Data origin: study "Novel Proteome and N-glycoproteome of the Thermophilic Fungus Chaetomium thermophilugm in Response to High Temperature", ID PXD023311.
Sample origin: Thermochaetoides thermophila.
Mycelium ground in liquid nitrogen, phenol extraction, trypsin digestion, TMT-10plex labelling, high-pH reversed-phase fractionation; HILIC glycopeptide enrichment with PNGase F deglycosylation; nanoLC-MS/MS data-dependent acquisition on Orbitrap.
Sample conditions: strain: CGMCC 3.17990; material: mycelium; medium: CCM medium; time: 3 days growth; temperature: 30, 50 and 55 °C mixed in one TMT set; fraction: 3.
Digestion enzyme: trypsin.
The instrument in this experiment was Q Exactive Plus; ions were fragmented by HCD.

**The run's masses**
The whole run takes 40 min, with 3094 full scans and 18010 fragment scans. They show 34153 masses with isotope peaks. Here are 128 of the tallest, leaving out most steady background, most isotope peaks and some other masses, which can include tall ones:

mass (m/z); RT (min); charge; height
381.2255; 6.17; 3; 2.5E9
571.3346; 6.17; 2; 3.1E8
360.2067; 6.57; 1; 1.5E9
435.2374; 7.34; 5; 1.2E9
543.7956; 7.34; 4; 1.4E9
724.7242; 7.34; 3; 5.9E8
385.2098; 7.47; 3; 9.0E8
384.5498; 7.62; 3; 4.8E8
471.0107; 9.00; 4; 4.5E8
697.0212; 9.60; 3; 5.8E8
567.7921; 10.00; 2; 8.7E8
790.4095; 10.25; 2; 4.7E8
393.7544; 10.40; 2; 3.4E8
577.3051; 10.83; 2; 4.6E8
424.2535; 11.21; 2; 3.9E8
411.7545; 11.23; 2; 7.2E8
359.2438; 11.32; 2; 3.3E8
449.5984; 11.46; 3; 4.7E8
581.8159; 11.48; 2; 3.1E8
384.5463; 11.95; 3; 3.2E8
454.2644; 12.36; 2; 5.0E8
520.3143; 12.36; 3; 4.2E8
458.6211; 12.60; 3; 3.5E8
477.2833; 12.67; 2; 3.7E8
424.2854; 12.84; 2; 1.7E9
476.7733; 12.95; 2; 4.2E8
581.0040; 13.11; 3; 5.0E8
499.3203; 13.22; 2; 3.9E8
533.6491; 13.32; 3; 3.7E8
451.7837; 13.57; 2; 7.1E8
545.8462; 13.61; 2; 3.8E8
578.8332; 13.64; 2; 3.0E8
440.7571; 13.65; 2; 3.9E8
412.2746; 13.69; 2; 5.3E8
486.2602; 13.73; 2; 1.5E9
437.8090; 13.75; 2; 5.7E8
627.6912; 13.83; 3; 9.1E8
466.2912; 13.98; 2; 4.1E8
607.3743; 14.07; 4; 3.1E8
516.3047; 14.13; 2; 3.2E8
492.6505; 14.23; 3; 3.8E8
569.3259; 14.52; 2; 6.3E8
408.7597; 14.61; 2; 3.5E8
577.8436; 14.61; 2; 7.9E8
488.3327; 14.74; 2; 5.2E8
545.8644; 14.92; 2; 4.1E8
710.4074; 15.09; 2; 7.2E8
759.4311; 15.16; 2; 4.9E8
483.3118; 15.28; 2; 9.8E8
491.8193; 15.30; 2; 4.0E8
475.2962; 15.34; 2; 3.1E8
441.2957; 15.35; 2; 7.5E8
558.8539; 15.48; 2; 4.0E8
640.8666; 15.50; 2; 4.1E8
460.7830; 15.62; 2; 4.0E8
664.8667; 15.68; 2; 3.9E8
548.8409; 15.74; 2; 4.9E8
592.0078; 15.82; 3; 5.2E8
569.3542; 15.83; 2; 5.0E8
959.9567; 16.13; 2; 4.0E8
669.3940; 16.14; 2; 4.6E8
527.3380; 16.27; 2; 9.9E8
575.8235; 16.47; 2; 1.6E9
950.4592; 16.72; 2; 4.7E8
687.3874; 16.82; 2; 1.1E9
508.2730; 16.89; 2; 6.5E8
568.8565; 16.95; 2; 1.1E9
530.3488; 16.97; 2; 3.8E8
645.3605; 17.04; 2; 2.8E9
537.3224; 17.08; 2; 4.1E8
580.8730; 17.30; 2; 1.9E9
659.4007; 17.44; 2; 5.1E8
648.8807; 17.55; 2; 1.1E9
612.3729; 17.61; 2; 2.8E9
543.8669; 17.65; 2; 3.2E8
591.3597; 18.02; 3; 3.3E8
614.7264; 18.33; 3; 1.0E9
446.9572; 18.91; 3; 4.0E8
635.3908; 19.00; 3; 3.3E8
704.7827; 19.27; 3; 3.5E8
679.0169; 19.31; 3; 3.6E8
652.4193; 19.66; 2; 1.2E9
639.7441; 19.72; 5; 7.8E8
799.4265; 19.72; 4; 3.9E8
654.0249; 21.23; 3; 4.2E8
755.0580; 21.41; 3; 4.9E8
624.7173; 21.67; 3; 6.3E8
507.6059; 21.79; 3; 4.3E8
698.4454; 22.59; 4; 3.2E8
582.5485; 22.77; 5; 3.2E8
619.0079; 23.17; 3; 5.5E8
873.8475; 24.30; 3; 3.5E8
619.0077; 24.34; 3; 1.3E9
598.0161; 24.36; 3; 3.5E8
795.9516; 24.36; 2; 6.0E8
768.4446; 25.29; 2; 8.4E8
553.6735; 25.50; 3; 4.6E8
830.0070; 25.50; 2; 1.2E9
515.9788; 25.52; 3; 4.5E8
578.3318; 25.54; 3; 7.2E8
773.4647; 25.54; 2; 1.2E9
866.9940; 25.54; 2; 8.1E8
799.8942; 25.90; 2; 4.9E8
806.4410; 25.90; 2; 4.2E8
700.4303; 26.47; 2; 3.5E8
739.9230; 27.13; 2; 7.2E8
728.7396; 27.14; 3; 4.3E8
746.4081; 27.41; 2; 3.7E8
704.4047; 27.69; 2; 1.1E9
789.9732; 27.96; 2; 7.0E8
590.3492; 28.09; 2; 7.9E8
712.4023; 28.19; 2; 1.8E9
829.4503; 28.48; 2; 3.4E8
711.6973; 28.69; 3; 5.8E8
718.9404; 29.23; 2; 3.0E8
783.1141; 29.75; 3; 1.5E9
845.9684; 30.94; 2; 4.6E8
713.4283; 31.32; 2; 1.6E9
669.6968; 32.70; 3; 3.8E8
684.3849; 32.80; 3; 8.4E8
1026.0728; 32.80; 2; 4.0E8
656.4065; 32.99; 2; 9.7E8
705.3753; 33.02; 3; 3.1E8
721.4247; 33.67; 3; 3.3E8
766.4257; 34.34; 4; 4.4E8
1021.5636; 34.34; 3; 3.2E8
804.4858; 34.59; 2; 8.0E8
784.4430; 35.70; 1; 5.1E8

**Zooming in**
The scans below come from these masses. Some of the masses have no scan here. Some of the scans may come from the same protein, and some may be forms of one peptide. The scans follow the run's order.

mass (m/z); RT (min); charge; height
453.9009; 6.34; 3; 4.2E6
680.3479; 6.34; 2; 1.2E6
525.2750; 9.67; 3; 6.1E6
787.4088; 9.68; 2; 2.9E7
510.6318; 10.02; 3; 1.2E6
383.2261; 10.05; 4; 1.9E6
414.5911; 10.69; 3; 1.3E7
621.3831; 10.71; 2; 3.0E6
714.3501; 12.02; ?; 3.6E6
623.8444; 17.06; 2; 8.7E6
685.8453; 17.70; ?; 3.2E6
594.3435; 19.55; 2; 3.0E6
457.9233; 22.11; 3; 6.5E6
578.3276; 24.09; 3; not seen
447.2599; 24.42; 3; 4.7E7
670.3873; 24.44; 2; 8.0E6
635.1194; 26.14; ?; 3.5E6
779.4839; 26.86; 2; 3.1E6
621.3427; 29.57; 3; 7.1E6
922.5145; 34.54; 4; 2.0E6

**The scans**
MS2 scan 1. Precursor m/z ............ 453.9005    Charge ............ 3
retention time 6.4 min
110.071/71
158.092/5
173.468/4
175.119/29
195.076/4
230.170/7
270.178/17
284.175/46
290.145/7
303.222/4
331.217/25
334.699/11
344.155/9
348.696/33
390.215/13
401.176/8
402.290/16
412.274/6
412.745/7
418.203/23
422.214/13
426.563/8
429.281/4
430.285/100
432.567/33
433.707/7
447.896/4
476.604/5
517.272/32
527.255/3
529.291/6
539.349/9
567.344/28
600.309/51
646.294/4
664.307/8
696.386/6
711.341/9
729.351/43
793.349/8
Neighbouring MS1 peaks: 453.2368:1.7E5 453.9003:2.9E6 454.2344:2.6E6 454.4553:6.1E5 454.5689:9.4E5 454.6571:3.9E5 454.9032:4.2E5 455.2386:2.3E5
Rank 1: [+229.1629]-TVHEM[+15.9949]VQDR, probability 0.99
Fragment assignments: 110.071 (imm H), 158.092 (y1-17), 175.119 (y1), 230.170 (whole tag), 284.175 (b3^2+), 290.145 (y2), 303.222 (a1), 331.217 (b1), 348.696 (b4^2+), 401.176 (y3-17), 402.290 (a2), 412.274 (b2-18), 418.203 (y3), 422.214 (b5^2+), 430.285 (b2), 432.567 (precursor-64^3+), 447.896 (precursor-18^3+), 517.272 (y4), 539.349 (a3), 567.344 (b3), 600.309 (y5-64), 646.294 (y5-18), 664.307 (y5), 696.386 (b4), 729.351 (y6-64), 793.349 (y6)

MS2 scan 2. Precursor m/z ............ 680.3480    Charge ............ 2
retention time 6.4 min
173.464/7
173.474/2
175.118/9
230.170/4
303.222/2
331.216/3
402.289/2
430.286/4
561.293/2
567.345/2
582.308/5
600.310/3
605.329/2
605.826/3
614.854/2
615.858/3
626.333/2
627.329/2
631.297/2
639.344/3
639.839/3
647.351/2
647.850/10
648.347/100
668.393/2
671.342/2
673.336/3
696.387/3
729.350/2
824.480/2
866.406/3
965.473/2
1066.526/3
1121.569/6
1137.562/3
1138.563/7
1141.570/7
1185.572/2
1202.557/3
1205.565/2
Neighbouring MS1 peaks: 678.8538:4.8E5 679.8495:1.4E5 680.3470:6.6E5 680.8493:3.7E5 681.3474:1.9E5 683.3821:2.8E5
The same neutral mass as scan 1, at another charge and at about the same time. The peaks in common include scan 1's b1, b2, b3, b4 and y1.
Rank 1: [+229.1629]-TVHEM[+15.9949]VQDR, probability 0.90
Fragment assignments: 175.118 (y1), 230.170 (whole tag), 303.222 (a1), 331.216 (b1), 402.289 (a2), 430.286 (b2), 567.345 (b3), 600.310 (y5-64), 648.347 (precursor-64^2+), 668.393 (a4), 671.342 (precursor-18^2+), 696.387 (b4), 729.350 (y6-64), 866.406 (y7-64), 965.473 (y8-64), 1121.569 (b8-64), 1185.572 (b8)

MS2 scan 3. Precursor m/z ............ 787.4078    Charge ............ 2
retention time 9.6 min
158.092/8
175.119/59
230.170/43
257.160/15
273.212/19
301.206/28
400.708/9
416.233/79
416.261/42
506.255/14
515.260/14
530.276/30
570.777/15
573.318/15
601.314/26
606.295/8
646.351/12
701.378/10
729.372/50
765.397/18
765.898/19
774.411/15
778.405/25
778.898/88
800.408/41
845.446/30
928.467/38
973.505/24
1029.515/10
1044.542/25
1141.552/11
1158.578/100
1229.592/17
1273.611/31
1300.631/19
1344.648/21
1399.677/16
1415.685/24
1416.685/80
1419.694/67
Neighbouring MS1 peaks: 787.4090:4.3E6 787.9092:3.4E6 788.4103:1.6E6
Rank 1: [+229.1629]-ADNAQAQTEAAVR, probability 0.99
Fragment assignments: 158.092 (y1-17), 175.119 (y1), 230.170 (whole tag), 257.160 (y2-17), 273.212 (a1), 301.206 (b1), 416.233 (b2), 416.261 (y4), 530.276 (b3), 573.318 (a4), 601.314 (b4), 646.351 (y6), 701.378 (a5), 729.372 (b5), 774.411 (y7), 778.405 (precursor-18^2+), 778.898 (precursor-17^2+), 800.408 (b6), 845.446 (y8), 928.467 (b7), 973.505 (y9), 1029.515 (b8), 1044.542 (y10), 1229.592 (b10), 1273.611 (y12), 1300.631 (b11)

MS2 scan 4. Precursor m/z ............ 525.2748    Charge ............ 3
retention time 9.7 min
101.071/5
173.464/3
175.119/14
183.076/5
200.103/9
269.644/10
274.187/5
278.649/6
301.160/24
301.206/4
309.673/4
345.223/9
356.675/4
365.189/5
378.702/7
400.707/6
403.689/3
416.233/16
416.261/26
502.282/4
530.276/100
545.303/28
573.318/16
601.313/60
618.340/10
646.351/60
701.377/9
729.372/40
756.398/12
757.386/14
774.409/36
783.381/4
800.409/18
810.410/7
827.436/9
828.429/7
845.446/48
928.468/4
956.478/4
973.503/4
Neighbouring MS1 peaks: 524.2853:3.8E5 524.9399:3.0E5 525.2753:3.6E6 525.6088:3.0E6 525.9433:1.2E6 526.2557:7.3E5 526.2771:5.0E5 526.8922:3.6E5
Same neutral mass as scan 3, at another charge and at about the same time. Shared peaks include scan 3's b6, b7, y1, y4, y6, y7, y8 and y9.
Rank 1: [+229.1629]-ADNAQAQTEAAVR, probability 0.99
Fragment assignments: 101.071 (imm Q), 175.119 (y1), 200.103 (int(AQ)), 274.187 (y2), 301.206 (b1), 345.223 (y3), 378.702 (y7-18^2+), 416.233 (b2), 416.261 (y4), 502.282 (a3), 530.276 (b3), 545.303 (y5), 573.318 (a4), 601.313 (b4), 646.351 (y6), 701.377 (a5), 729.372 (b5), 756.398 (y7-18), 757.386 (y7-17), 774.409 (y7), 783.381 (b6-17), 800.409 (b6), 827.436 (y8-18), 845.446 (y8), 928.468 (b7), 956.478 (y9-17), 973.503 (y9)

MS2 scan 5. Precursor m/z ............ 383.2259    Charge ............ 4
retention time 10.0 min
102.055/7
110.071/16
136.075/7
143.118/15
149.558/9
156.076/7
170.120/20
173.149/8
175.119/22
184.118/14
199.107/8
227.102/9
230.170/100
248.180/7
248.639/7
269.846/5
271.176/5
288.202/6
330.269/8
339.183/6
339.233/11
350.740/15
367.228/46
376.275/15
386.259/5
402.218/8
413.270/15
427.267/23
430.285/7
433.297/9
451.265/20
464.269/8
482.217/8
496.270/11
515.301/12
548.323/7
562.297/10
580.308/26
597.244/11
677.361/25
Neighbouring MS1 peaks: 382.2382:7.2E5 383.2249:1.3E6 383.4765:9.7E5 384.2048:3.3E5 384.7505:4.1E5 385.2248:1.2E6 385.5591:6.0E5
Rank 1: [+229.1629]-HEK[+229.1629]PEYLR, probability 0.99
Fragment assignments: 102.055 (imm E), 110.071 (imm H), 136.075 (imm Y), 175.119 (y1), 184.118 (b1^2+), 199.107 (int(PE-28)), 227.102 (int(PE)), 230.170 (whole tag), 248.639 (b2^2+), 271.176 (y2-17), 288.202 (y2), 339.183 (y5^2+), 339.233 (a1), 367.228 (b1), 427.267 (b3^2+), 451.265 (y3), 496.270 (b2), 562.297 (y4-18), 580.308 (y4), 677.361 (y5)

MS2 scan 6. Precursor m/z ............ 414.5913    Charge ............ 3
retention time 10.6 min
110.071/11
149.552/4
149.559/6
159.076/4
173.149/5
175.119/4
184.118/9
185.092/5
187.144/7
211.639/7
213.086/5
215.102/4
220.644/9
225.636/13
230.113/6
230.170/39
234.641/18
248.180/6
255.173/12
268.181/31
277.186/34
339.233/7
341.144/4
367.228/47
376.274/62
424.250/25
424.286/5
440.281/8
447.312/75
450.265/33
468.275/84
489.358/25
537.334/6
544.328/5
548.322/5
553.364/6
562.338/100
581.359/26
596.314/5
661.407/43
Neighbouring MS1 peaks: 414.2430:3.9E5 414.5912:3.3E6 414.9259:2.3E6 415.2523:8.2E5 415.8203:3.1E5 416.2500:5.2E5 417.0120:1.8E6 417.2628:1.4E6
Rank 1: [+229.1629]-HTIVDAK[+229.1629], probability 0.99
Fragment assignments: 110.071 (imm H), 184.118 (b1^2+), 215.102 (int(VD)), 225.636 (b2-18^2+), 230.170 (whole tag), 234.641 (b2^2+), 339.233 (a1), 367.228 (b1), 376.274 (y1), 440.281 (a2), 447.312 (y2), 450.265 (b2-18), 468.275 (b2), 544.328 (y3-18), 553.364 (a3), 562.338 (y3), 581.359 (b3), 661.407 (y4)

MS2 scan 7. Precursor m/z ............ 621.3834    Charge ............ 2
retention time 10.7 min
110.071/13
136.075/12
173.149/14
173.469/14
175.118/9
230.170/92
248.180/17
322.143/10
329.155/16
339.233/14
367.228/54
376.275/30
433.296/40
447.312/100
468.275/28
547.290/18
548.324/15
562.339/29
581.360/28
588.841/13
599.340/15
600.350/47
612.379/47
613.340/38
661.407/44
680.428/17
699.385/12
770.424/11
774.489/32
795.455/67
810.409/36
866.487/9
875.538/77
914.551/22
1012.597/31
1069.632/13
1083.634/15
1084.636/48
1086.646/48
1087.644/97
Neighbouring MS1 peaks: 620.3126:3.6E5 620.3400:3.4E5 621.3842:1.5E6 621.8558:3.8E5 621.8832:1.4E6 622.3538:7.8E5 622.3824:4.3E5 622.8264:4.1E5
Same neutral mass as scan 6, at another charge and at about the same time. Shared peaks include scan 6's b1, b2, b3, y1, y2, y3 and y4.
Rank 1: [+229.1629]-HTIVDAK[+229.1629], probability 0.99
Fragment assignments: 110.071 (imm H), 230.170 (whole tag), 339.233 (a1), 367.228 (b1), 376.275 (y1), 447.312 (y2), 468.275 (b2), 562.339 (y3), 581.360 (b3), 612.379 (precursor-18^2+), 661.407 (y4), 680.428 (b4), 774.489 (y5), 795.455 (b5), 866.487 (b6), 875.538 (y6)

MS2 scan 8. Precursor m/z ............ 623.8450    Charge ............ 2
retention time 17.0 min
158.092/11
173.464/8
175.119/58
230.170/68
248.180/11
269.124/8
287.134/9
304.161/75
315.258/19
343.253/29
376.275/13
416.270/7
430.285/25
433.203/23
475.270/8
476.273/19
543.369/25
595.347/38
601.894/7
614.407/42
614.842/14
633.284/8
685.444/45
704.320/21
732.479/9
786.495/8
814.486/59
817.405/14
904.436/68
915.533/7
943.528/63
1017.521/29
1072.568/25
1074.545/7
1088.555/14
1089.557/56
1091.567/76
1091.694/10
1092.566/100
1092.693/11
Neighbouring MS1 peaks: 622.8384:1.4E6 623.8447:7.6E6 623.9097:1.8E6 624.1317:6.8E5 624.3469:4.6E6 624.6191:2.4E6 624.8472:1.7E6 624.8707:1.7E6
Rank 1: [+229.1629]-LSIAAEEER, probability 0.99
Fragment assignments: 158.092 (y1-17), 175.119 (y1), 230.170 (whole tag), 287.134 (y2-17), 304.161 (y2), 315.258 (a1), 343.253 (b1), 430.285 (b2), 433.203 (y3), 543.369 (b3), 614.407 (b4), 614.842 (precursor-18^2+), 633.284 (y5), 685.444 (b5), 704.320 (y6), 786.495 (a6), 814.486 (b6), 817.405 (y7), 904.436 (y8), 915.533 (a7), 943.528 (b7), 1072.568 (b8)

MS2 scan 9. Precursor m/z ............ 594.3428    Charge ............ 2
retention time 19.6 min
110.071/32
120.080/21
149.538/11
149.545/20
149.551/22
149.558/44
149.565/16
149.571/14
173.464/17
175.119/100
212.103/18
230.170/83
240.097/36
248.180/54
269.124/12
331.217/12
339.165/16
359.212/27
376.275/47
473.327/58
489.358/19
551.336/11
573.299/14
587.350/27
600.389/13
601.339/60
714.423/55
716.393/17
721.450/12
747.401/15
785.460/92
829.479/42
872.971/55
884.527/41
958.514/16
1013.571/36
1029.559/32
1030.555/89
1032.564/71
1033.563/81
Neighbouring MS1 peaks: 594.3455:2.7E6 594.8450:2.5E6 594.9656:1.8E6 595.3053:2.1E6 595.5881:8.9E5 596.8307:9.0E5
Rank 1: [+229.1629]-EIEIAVER, probability 0.99
Fragment assignments: 175.119 (y1), 230.170 (whole tag), 331.217 (a1), 359.212 (b1), 587.350 (y5), 601.339 (b3), 714.423 (b4), 716.393 (y6), 785.460 (b5), 829.479 (y7), 884.527 (b6), 1013.571 (b7)

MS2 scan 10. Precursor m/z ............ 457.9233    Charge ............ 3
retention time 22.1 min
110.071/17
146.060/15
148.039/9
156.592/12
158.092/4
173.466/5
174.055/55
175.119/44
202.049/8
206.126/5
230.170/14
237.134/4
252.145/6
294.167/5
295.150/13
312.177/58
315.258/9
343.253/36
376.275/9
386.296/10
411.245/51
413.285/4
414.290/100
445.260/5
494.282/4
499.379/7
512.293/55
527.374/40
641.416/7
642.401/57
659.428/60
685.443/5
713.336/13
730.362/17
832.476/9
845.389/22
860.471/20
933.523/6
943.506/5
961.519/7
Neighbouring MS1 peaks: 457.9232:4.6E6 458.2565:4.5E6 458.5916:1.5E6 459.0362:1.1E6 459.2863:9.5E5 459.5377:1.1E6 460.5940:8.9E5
Rank 1: [+229.1629]-LALDW[+31.9898]TVHR, probability 0.90
Fragment assignments: 110.071 (imm H), 156.592 (y2^2+), 158.092 (y1-17), 175.119 (y1), 206.126 (y3^2+), 230.170 (whole tag), 237.134 (int(VH)), 294.167 (y2-18), 295.150 (y2-17), 312.177 (y2), 315.258 (a1), 343.253 (b1), 386.296 (a2), 411.245 (y3), 414.290 (b2), 494.282 (y4-18), 499.379 (a3), 512.293 (y4), 527.374 (b3), 642.401 (b4), 713.336 (y5-17), 730.362 (y5), 832.476 (a5), 845.389 (y6), 860.471 (b5), 933.523 (a6), 943.506 (b6-18), 961.519 (b6)

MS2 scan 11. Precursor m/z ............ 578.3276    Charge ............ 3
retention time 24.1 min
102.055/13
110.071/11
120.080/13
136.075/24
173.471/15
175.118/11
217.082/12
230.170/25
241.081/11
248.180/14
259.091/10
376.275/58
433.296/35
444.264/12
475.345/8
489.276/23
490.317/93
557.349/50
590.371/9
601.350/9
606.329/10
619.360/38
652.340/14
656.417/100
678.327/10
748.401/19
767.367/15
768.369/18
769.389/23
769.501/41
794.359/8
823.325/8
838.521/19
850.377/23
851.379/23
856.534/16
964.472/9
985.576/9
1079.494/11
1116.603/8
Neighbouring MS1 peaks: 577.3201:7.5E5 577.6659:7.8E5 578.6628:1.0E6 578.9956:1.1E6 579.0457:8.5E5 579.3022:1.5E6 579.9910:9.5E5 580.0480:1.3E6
Rank 1: [+229.1629]-DVLVLSEEEGGK[+229.1629], probability 0.99
Fragment assignments: 102.055 (imm E), 217.082 (int(SE)), 230.170 (whole tag), 241.081 (int(EE-18)), 259.091 (int(EE)), 376.275 (y1), 433.296 (y2), 444.264 (b2), 490.317 (y3), 557.349 (b3), 601.350 (y4-18), 619.360 (y4), 656.417 (b4), 748.401 (y5), 769.501 (b5), 838.521 (b6-18), 856.534 (b6), 964.472 (y7), 985.576 (b7)
Likely interfering peptide: [+229.1629]-FDGEDGLDYGGLSR/3 at m/z 577.27, with 175.118 (y1), 489.276 (y5), 652.340 (y6), 678.327 (b4), 767.367 (y7), 850.377 (b6)

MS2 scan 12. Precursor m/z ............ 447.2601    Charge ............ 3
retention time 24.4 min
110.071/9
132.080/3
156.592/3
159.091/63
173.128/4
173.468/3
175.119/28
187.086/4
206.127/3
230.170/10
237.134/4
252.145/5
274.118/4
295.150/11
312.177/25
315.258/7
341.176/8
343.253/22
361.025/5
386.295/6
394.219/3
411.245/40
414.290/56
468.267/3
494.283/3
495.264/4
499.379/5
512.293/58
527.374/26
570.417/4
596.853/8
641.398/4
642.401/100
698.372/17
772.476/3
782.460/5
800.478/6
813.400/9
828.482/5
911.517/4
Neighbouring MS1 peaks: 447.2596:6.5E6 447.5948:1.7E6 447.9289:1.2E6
Compared with scan 10, this peptide measures about 31.99 Da lighter. Recurring here: scan 10's b3, b4, y1, y2, y2^2+, y3, y3^2+ and y4. Moved by the same mass: that scan's b5 to 828.482, y5 to 698.372, y6 to 813.400.
Rank 1: [+229.1629]-LALDWTVHR, probability 0.99
Fragment assignments: 110.071 (imm H), 156.592 (y2^2+), 159.091 (imm W), 175.119 (y1), 206.127 (y3^2+), 230.170 (whole tag), 237.134 (int(VH)), 295.150 (y2-17), 312.177 (y2), 315.258 (a1), 341.176 (y5-17^2+), 343.253 (b1), 386.295 (a2), 394.219 (y3-17), 411.245 (y3), 414.290 (b2), 494.283 (y4-18), 495.264 (y4-17), 499.379 (a3), 512.293 (y4), 527.374 (b3), 642.401 (b4), 698.372 (y5), 813.400 (y6), 828.482 (b5), 911.517 (b6-18)

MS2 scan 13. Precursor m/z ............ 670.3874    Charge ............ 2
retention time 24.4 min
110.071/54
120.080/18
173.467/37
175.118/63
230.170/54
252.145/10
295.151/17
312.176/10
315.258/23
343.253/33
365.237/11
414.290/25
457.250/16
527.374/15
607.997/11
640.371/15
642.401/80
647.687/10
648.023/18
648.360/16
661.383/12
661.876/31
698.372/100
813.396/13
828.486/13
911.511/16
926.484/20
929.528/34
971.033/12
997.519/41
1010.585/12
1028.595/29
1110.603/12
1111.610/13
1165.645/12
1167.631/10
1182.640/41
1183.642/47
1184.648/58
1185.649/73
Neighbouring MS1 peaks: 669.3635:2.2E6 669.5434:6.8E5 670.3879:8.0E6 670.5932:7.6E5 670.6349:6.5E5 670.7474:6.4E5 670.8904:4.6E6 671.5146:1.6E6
The same neutral mass as scan 12, in a different charge state and at about the same time. The peaks in common include scan 12's b2, b3, b4, b5, y1, y2, y5 and y6.
Rank 1: [+229.1629]-LALDWTVHR, probability 0.99
Fragment assignments: 110.071 (imm H), 175.118 (y1), 230.170 (whole tag), 295.151 (y2-17), 312.176 (y2), 315.258 (a1), 343.253 (b1), 414.290 (b2), 527.374 (b3), 642.401 (b4), 661.383 (precursor-18^2+), 661.876 (precursor-17^2+), 698.372 (y5), 813.396 (y6), 828.486 (b5), 911.511 (b6-18), 926.484 (y7), 929.528 (b6), 997.519 (y8), 1010.585 (b7-18), 1028.595 (b7), 1165.645 (b8)

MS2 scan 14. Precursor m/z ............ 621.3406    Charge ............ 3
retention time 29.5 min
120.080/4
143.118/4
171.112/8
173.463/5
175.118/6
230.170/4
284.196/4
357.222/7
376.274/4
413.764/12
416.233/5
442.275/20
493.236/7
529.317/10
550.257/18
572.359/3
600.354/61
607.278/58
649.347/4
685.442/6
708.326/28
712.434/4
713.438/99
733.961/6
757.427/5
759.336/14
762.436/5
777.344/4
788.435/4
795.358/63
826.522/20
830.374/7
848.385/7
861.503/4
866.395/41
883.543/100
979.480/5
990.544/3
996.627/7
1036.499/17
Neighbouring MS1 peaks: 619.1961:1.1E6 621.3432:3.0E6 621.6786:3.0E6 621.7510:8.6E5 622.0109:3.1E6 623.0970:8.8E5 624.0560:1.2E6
Rank 1: [+229.1629]-ADLALLGLASTGGGSSSR, probability 0.99
Fragment assignments: 143.118 (int(LG-28)), 171.112 (int(LG)), 175.118 (y1), 230.170 (whole tag), 284.196 (int(LLG)), 416.233 (b2), 493.236 (y5), 529.317 (b3), 550.257 (y6), 572.359 (a4), 600.354 (b4), 607.278 (y7), 685.442 (a5), 708.326 (y8), 713.438 (b5), 777.344 (y9-18), 795.358 (y9), 826.522 (b6), 848.385 (y10-18), 866.395 (y10), 883.543 (b7), 979.480 (y11), 996.627 (b8), 1036.499 (y12)

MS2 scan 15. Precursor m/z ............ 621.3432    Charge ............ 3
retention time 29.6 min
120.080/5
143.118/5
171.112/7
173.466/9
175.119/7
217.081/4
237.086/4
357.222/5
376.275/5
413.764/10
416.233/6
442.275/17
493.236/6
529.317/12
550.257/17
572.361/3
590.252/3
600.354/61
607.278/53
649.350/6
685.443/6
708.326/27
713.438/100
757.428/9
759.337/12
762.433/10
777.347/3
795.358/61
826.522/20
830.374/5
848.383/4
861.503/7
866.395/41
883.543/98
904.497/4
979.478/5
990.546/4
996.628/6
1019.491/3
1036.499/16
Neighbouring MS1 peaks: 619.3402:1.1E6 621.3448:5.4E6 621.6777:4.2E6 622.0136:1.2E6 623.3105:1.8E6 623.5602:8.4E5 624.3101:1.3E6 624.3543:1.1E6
The same precursor as scan 14 and at about the same time. The peaks in common include that scan's y5, y6, y7, y8, y9, y10, y11 and y12.
Rank 1: [+229.1629]-ADLALLGLASTGGGSSSR, probability 0.99
Fragment assignments: 143.118 (int(LG-28)), 171.112 (int(LG)), 175.119 (y1), 416.233 (b2), 493.236 (y5), 529.317 (b3), 550.257 (y6), 572.361 (a4), 590.252 (y7-17), 600.354 (b4), 607.278 (y7), 685.443 (a5), 708.326 (y8), 713.438 (b5), 777.347 (y9-18), 795.358 (y9), 826.522 (b6), 848.383 (y10-18), 866.395 (y10), 883.543 (b7), 979.478 (y11), 996.628 (b8), 1036.499 (y12)

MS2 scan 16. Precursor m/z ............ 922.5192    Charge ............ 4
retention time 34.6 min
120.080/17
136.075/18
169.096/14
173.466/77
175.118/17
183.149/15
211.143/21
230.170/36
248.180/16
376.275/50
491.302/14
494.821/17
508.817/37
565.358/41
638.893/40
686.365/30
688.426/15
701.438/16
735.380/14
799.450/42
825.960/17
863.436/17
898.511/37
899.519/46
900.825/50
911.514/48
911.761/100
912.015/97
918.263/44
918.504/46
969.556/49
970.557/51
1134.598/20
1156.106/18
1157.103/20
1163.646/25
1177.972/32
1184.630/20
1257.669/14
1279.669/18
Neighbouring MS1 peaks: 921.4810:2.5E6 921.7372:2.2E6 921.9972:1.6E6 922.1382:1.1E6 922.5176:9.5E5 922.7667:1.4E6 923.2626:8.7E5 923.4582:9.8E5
Rank 1: unidentified

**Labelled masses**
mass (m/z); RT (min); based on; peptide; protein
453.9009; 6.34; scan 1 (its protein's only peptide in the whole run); [+229.1629]-TVHEM[+15.9949]VQDR; DNA-directed RNA polymerases I, II, and III subunit RPABC1 (G0S3P6) (rests on one peptide)
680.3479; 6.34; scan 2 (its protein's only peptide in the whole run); [+229.1629]-TVHEM[+15.9949]VQDR; DNA-directed RNA polymerases I, II, and III subunit RPABC1 (G0S3P6) (rests on one peptide)
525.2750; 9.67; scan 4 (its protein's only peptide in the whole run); [+229.1629]-ADNAQAQTEAAVR; cysteine desulfurase (G0SDB9) (rests on one peptide)
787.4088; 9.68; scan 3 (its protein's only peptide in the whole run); [+229.1629]-ADNAQAQTEAAVR; cysteine desulfurase (G0SDB9) (rests on one peptide)
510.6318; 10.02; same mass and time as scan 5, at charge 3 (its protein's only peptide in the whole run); [+229.1629]-HEK[+229.1629]PEYLR; FAD-binding domain-containing protein (G0S3C0) (rests on one peptide)
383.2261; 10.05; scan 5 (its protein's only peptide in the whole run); [+229.1629]-HEK[+229.1629]PEYLR; FAD-binding domain-containing protein (G0S3C0) (rests on one peptide)
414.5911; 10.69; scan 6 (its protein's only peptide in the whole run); [+229.1629]-HTIVDAK[+229.1629]; NDT80 domain-containing protein (G0SG81) (rests on one peptide)
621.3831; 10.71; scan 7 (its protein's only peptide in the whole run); [+229.1629]-HTIVDAK[+229.1629]; NDT80 domain-containing protein (G0SG81) (rests on one peptide)
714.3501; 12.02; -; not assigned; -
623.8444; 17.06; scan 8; [+229.1629]-LSIAAEEER; Protein sip5 (G0S9N4)
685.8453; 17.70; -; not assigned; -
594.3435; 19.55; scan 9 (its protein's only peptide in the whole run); [+229.1629]-EIEIAVER; Uncharacterized protein (G0SDE4) (rests on one peptide)
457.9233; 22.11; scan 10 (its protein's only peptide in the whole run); [+229.1629]-LALDW[+31.9898]TVHR; NADH dehydrogenase [ubiquinone] 1 beta subcomplex subunit 9 (G0SAY0) (rests on one peptide)
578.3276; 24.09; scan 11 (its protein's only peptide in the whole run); [+229.1629]-DVLVLSEEEGGK[+229.1629]; ER membrane protein complex subunit 1 (G0S1S9) (rests on one peptide)
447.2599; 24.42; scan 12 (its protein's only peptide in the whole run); [+229.1629]-LALDWTVHR; NADH dehydrogenase [ubiquinone] 1 beta subcomplex subunit 9 (G0SAY0) (rests on one peptide)
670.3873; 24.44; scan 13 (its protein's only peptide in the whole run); [+229.1629]-LALDWTVHR; NADH dehydrogenase [ubiquinone] 1 beta subcomplex subunit 9 (G0SAY0) (rests on one peptide)
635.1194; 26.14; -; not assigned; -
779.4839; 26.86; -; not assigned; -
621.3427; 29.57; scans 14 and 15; [+229.1629]-ADLALLGLASTGGGSSSR; Protein sip5 (G0S9N4)
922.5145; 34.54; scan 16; not assigned; -

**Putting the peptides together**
- Scans 8, 14 and 15: 2 peptides of Protein sip5 (CTHT_0046520, G0S9N4, Chaetomium thermophilum). These scans cover residues 47-64 and 520-528 of its 811 residues.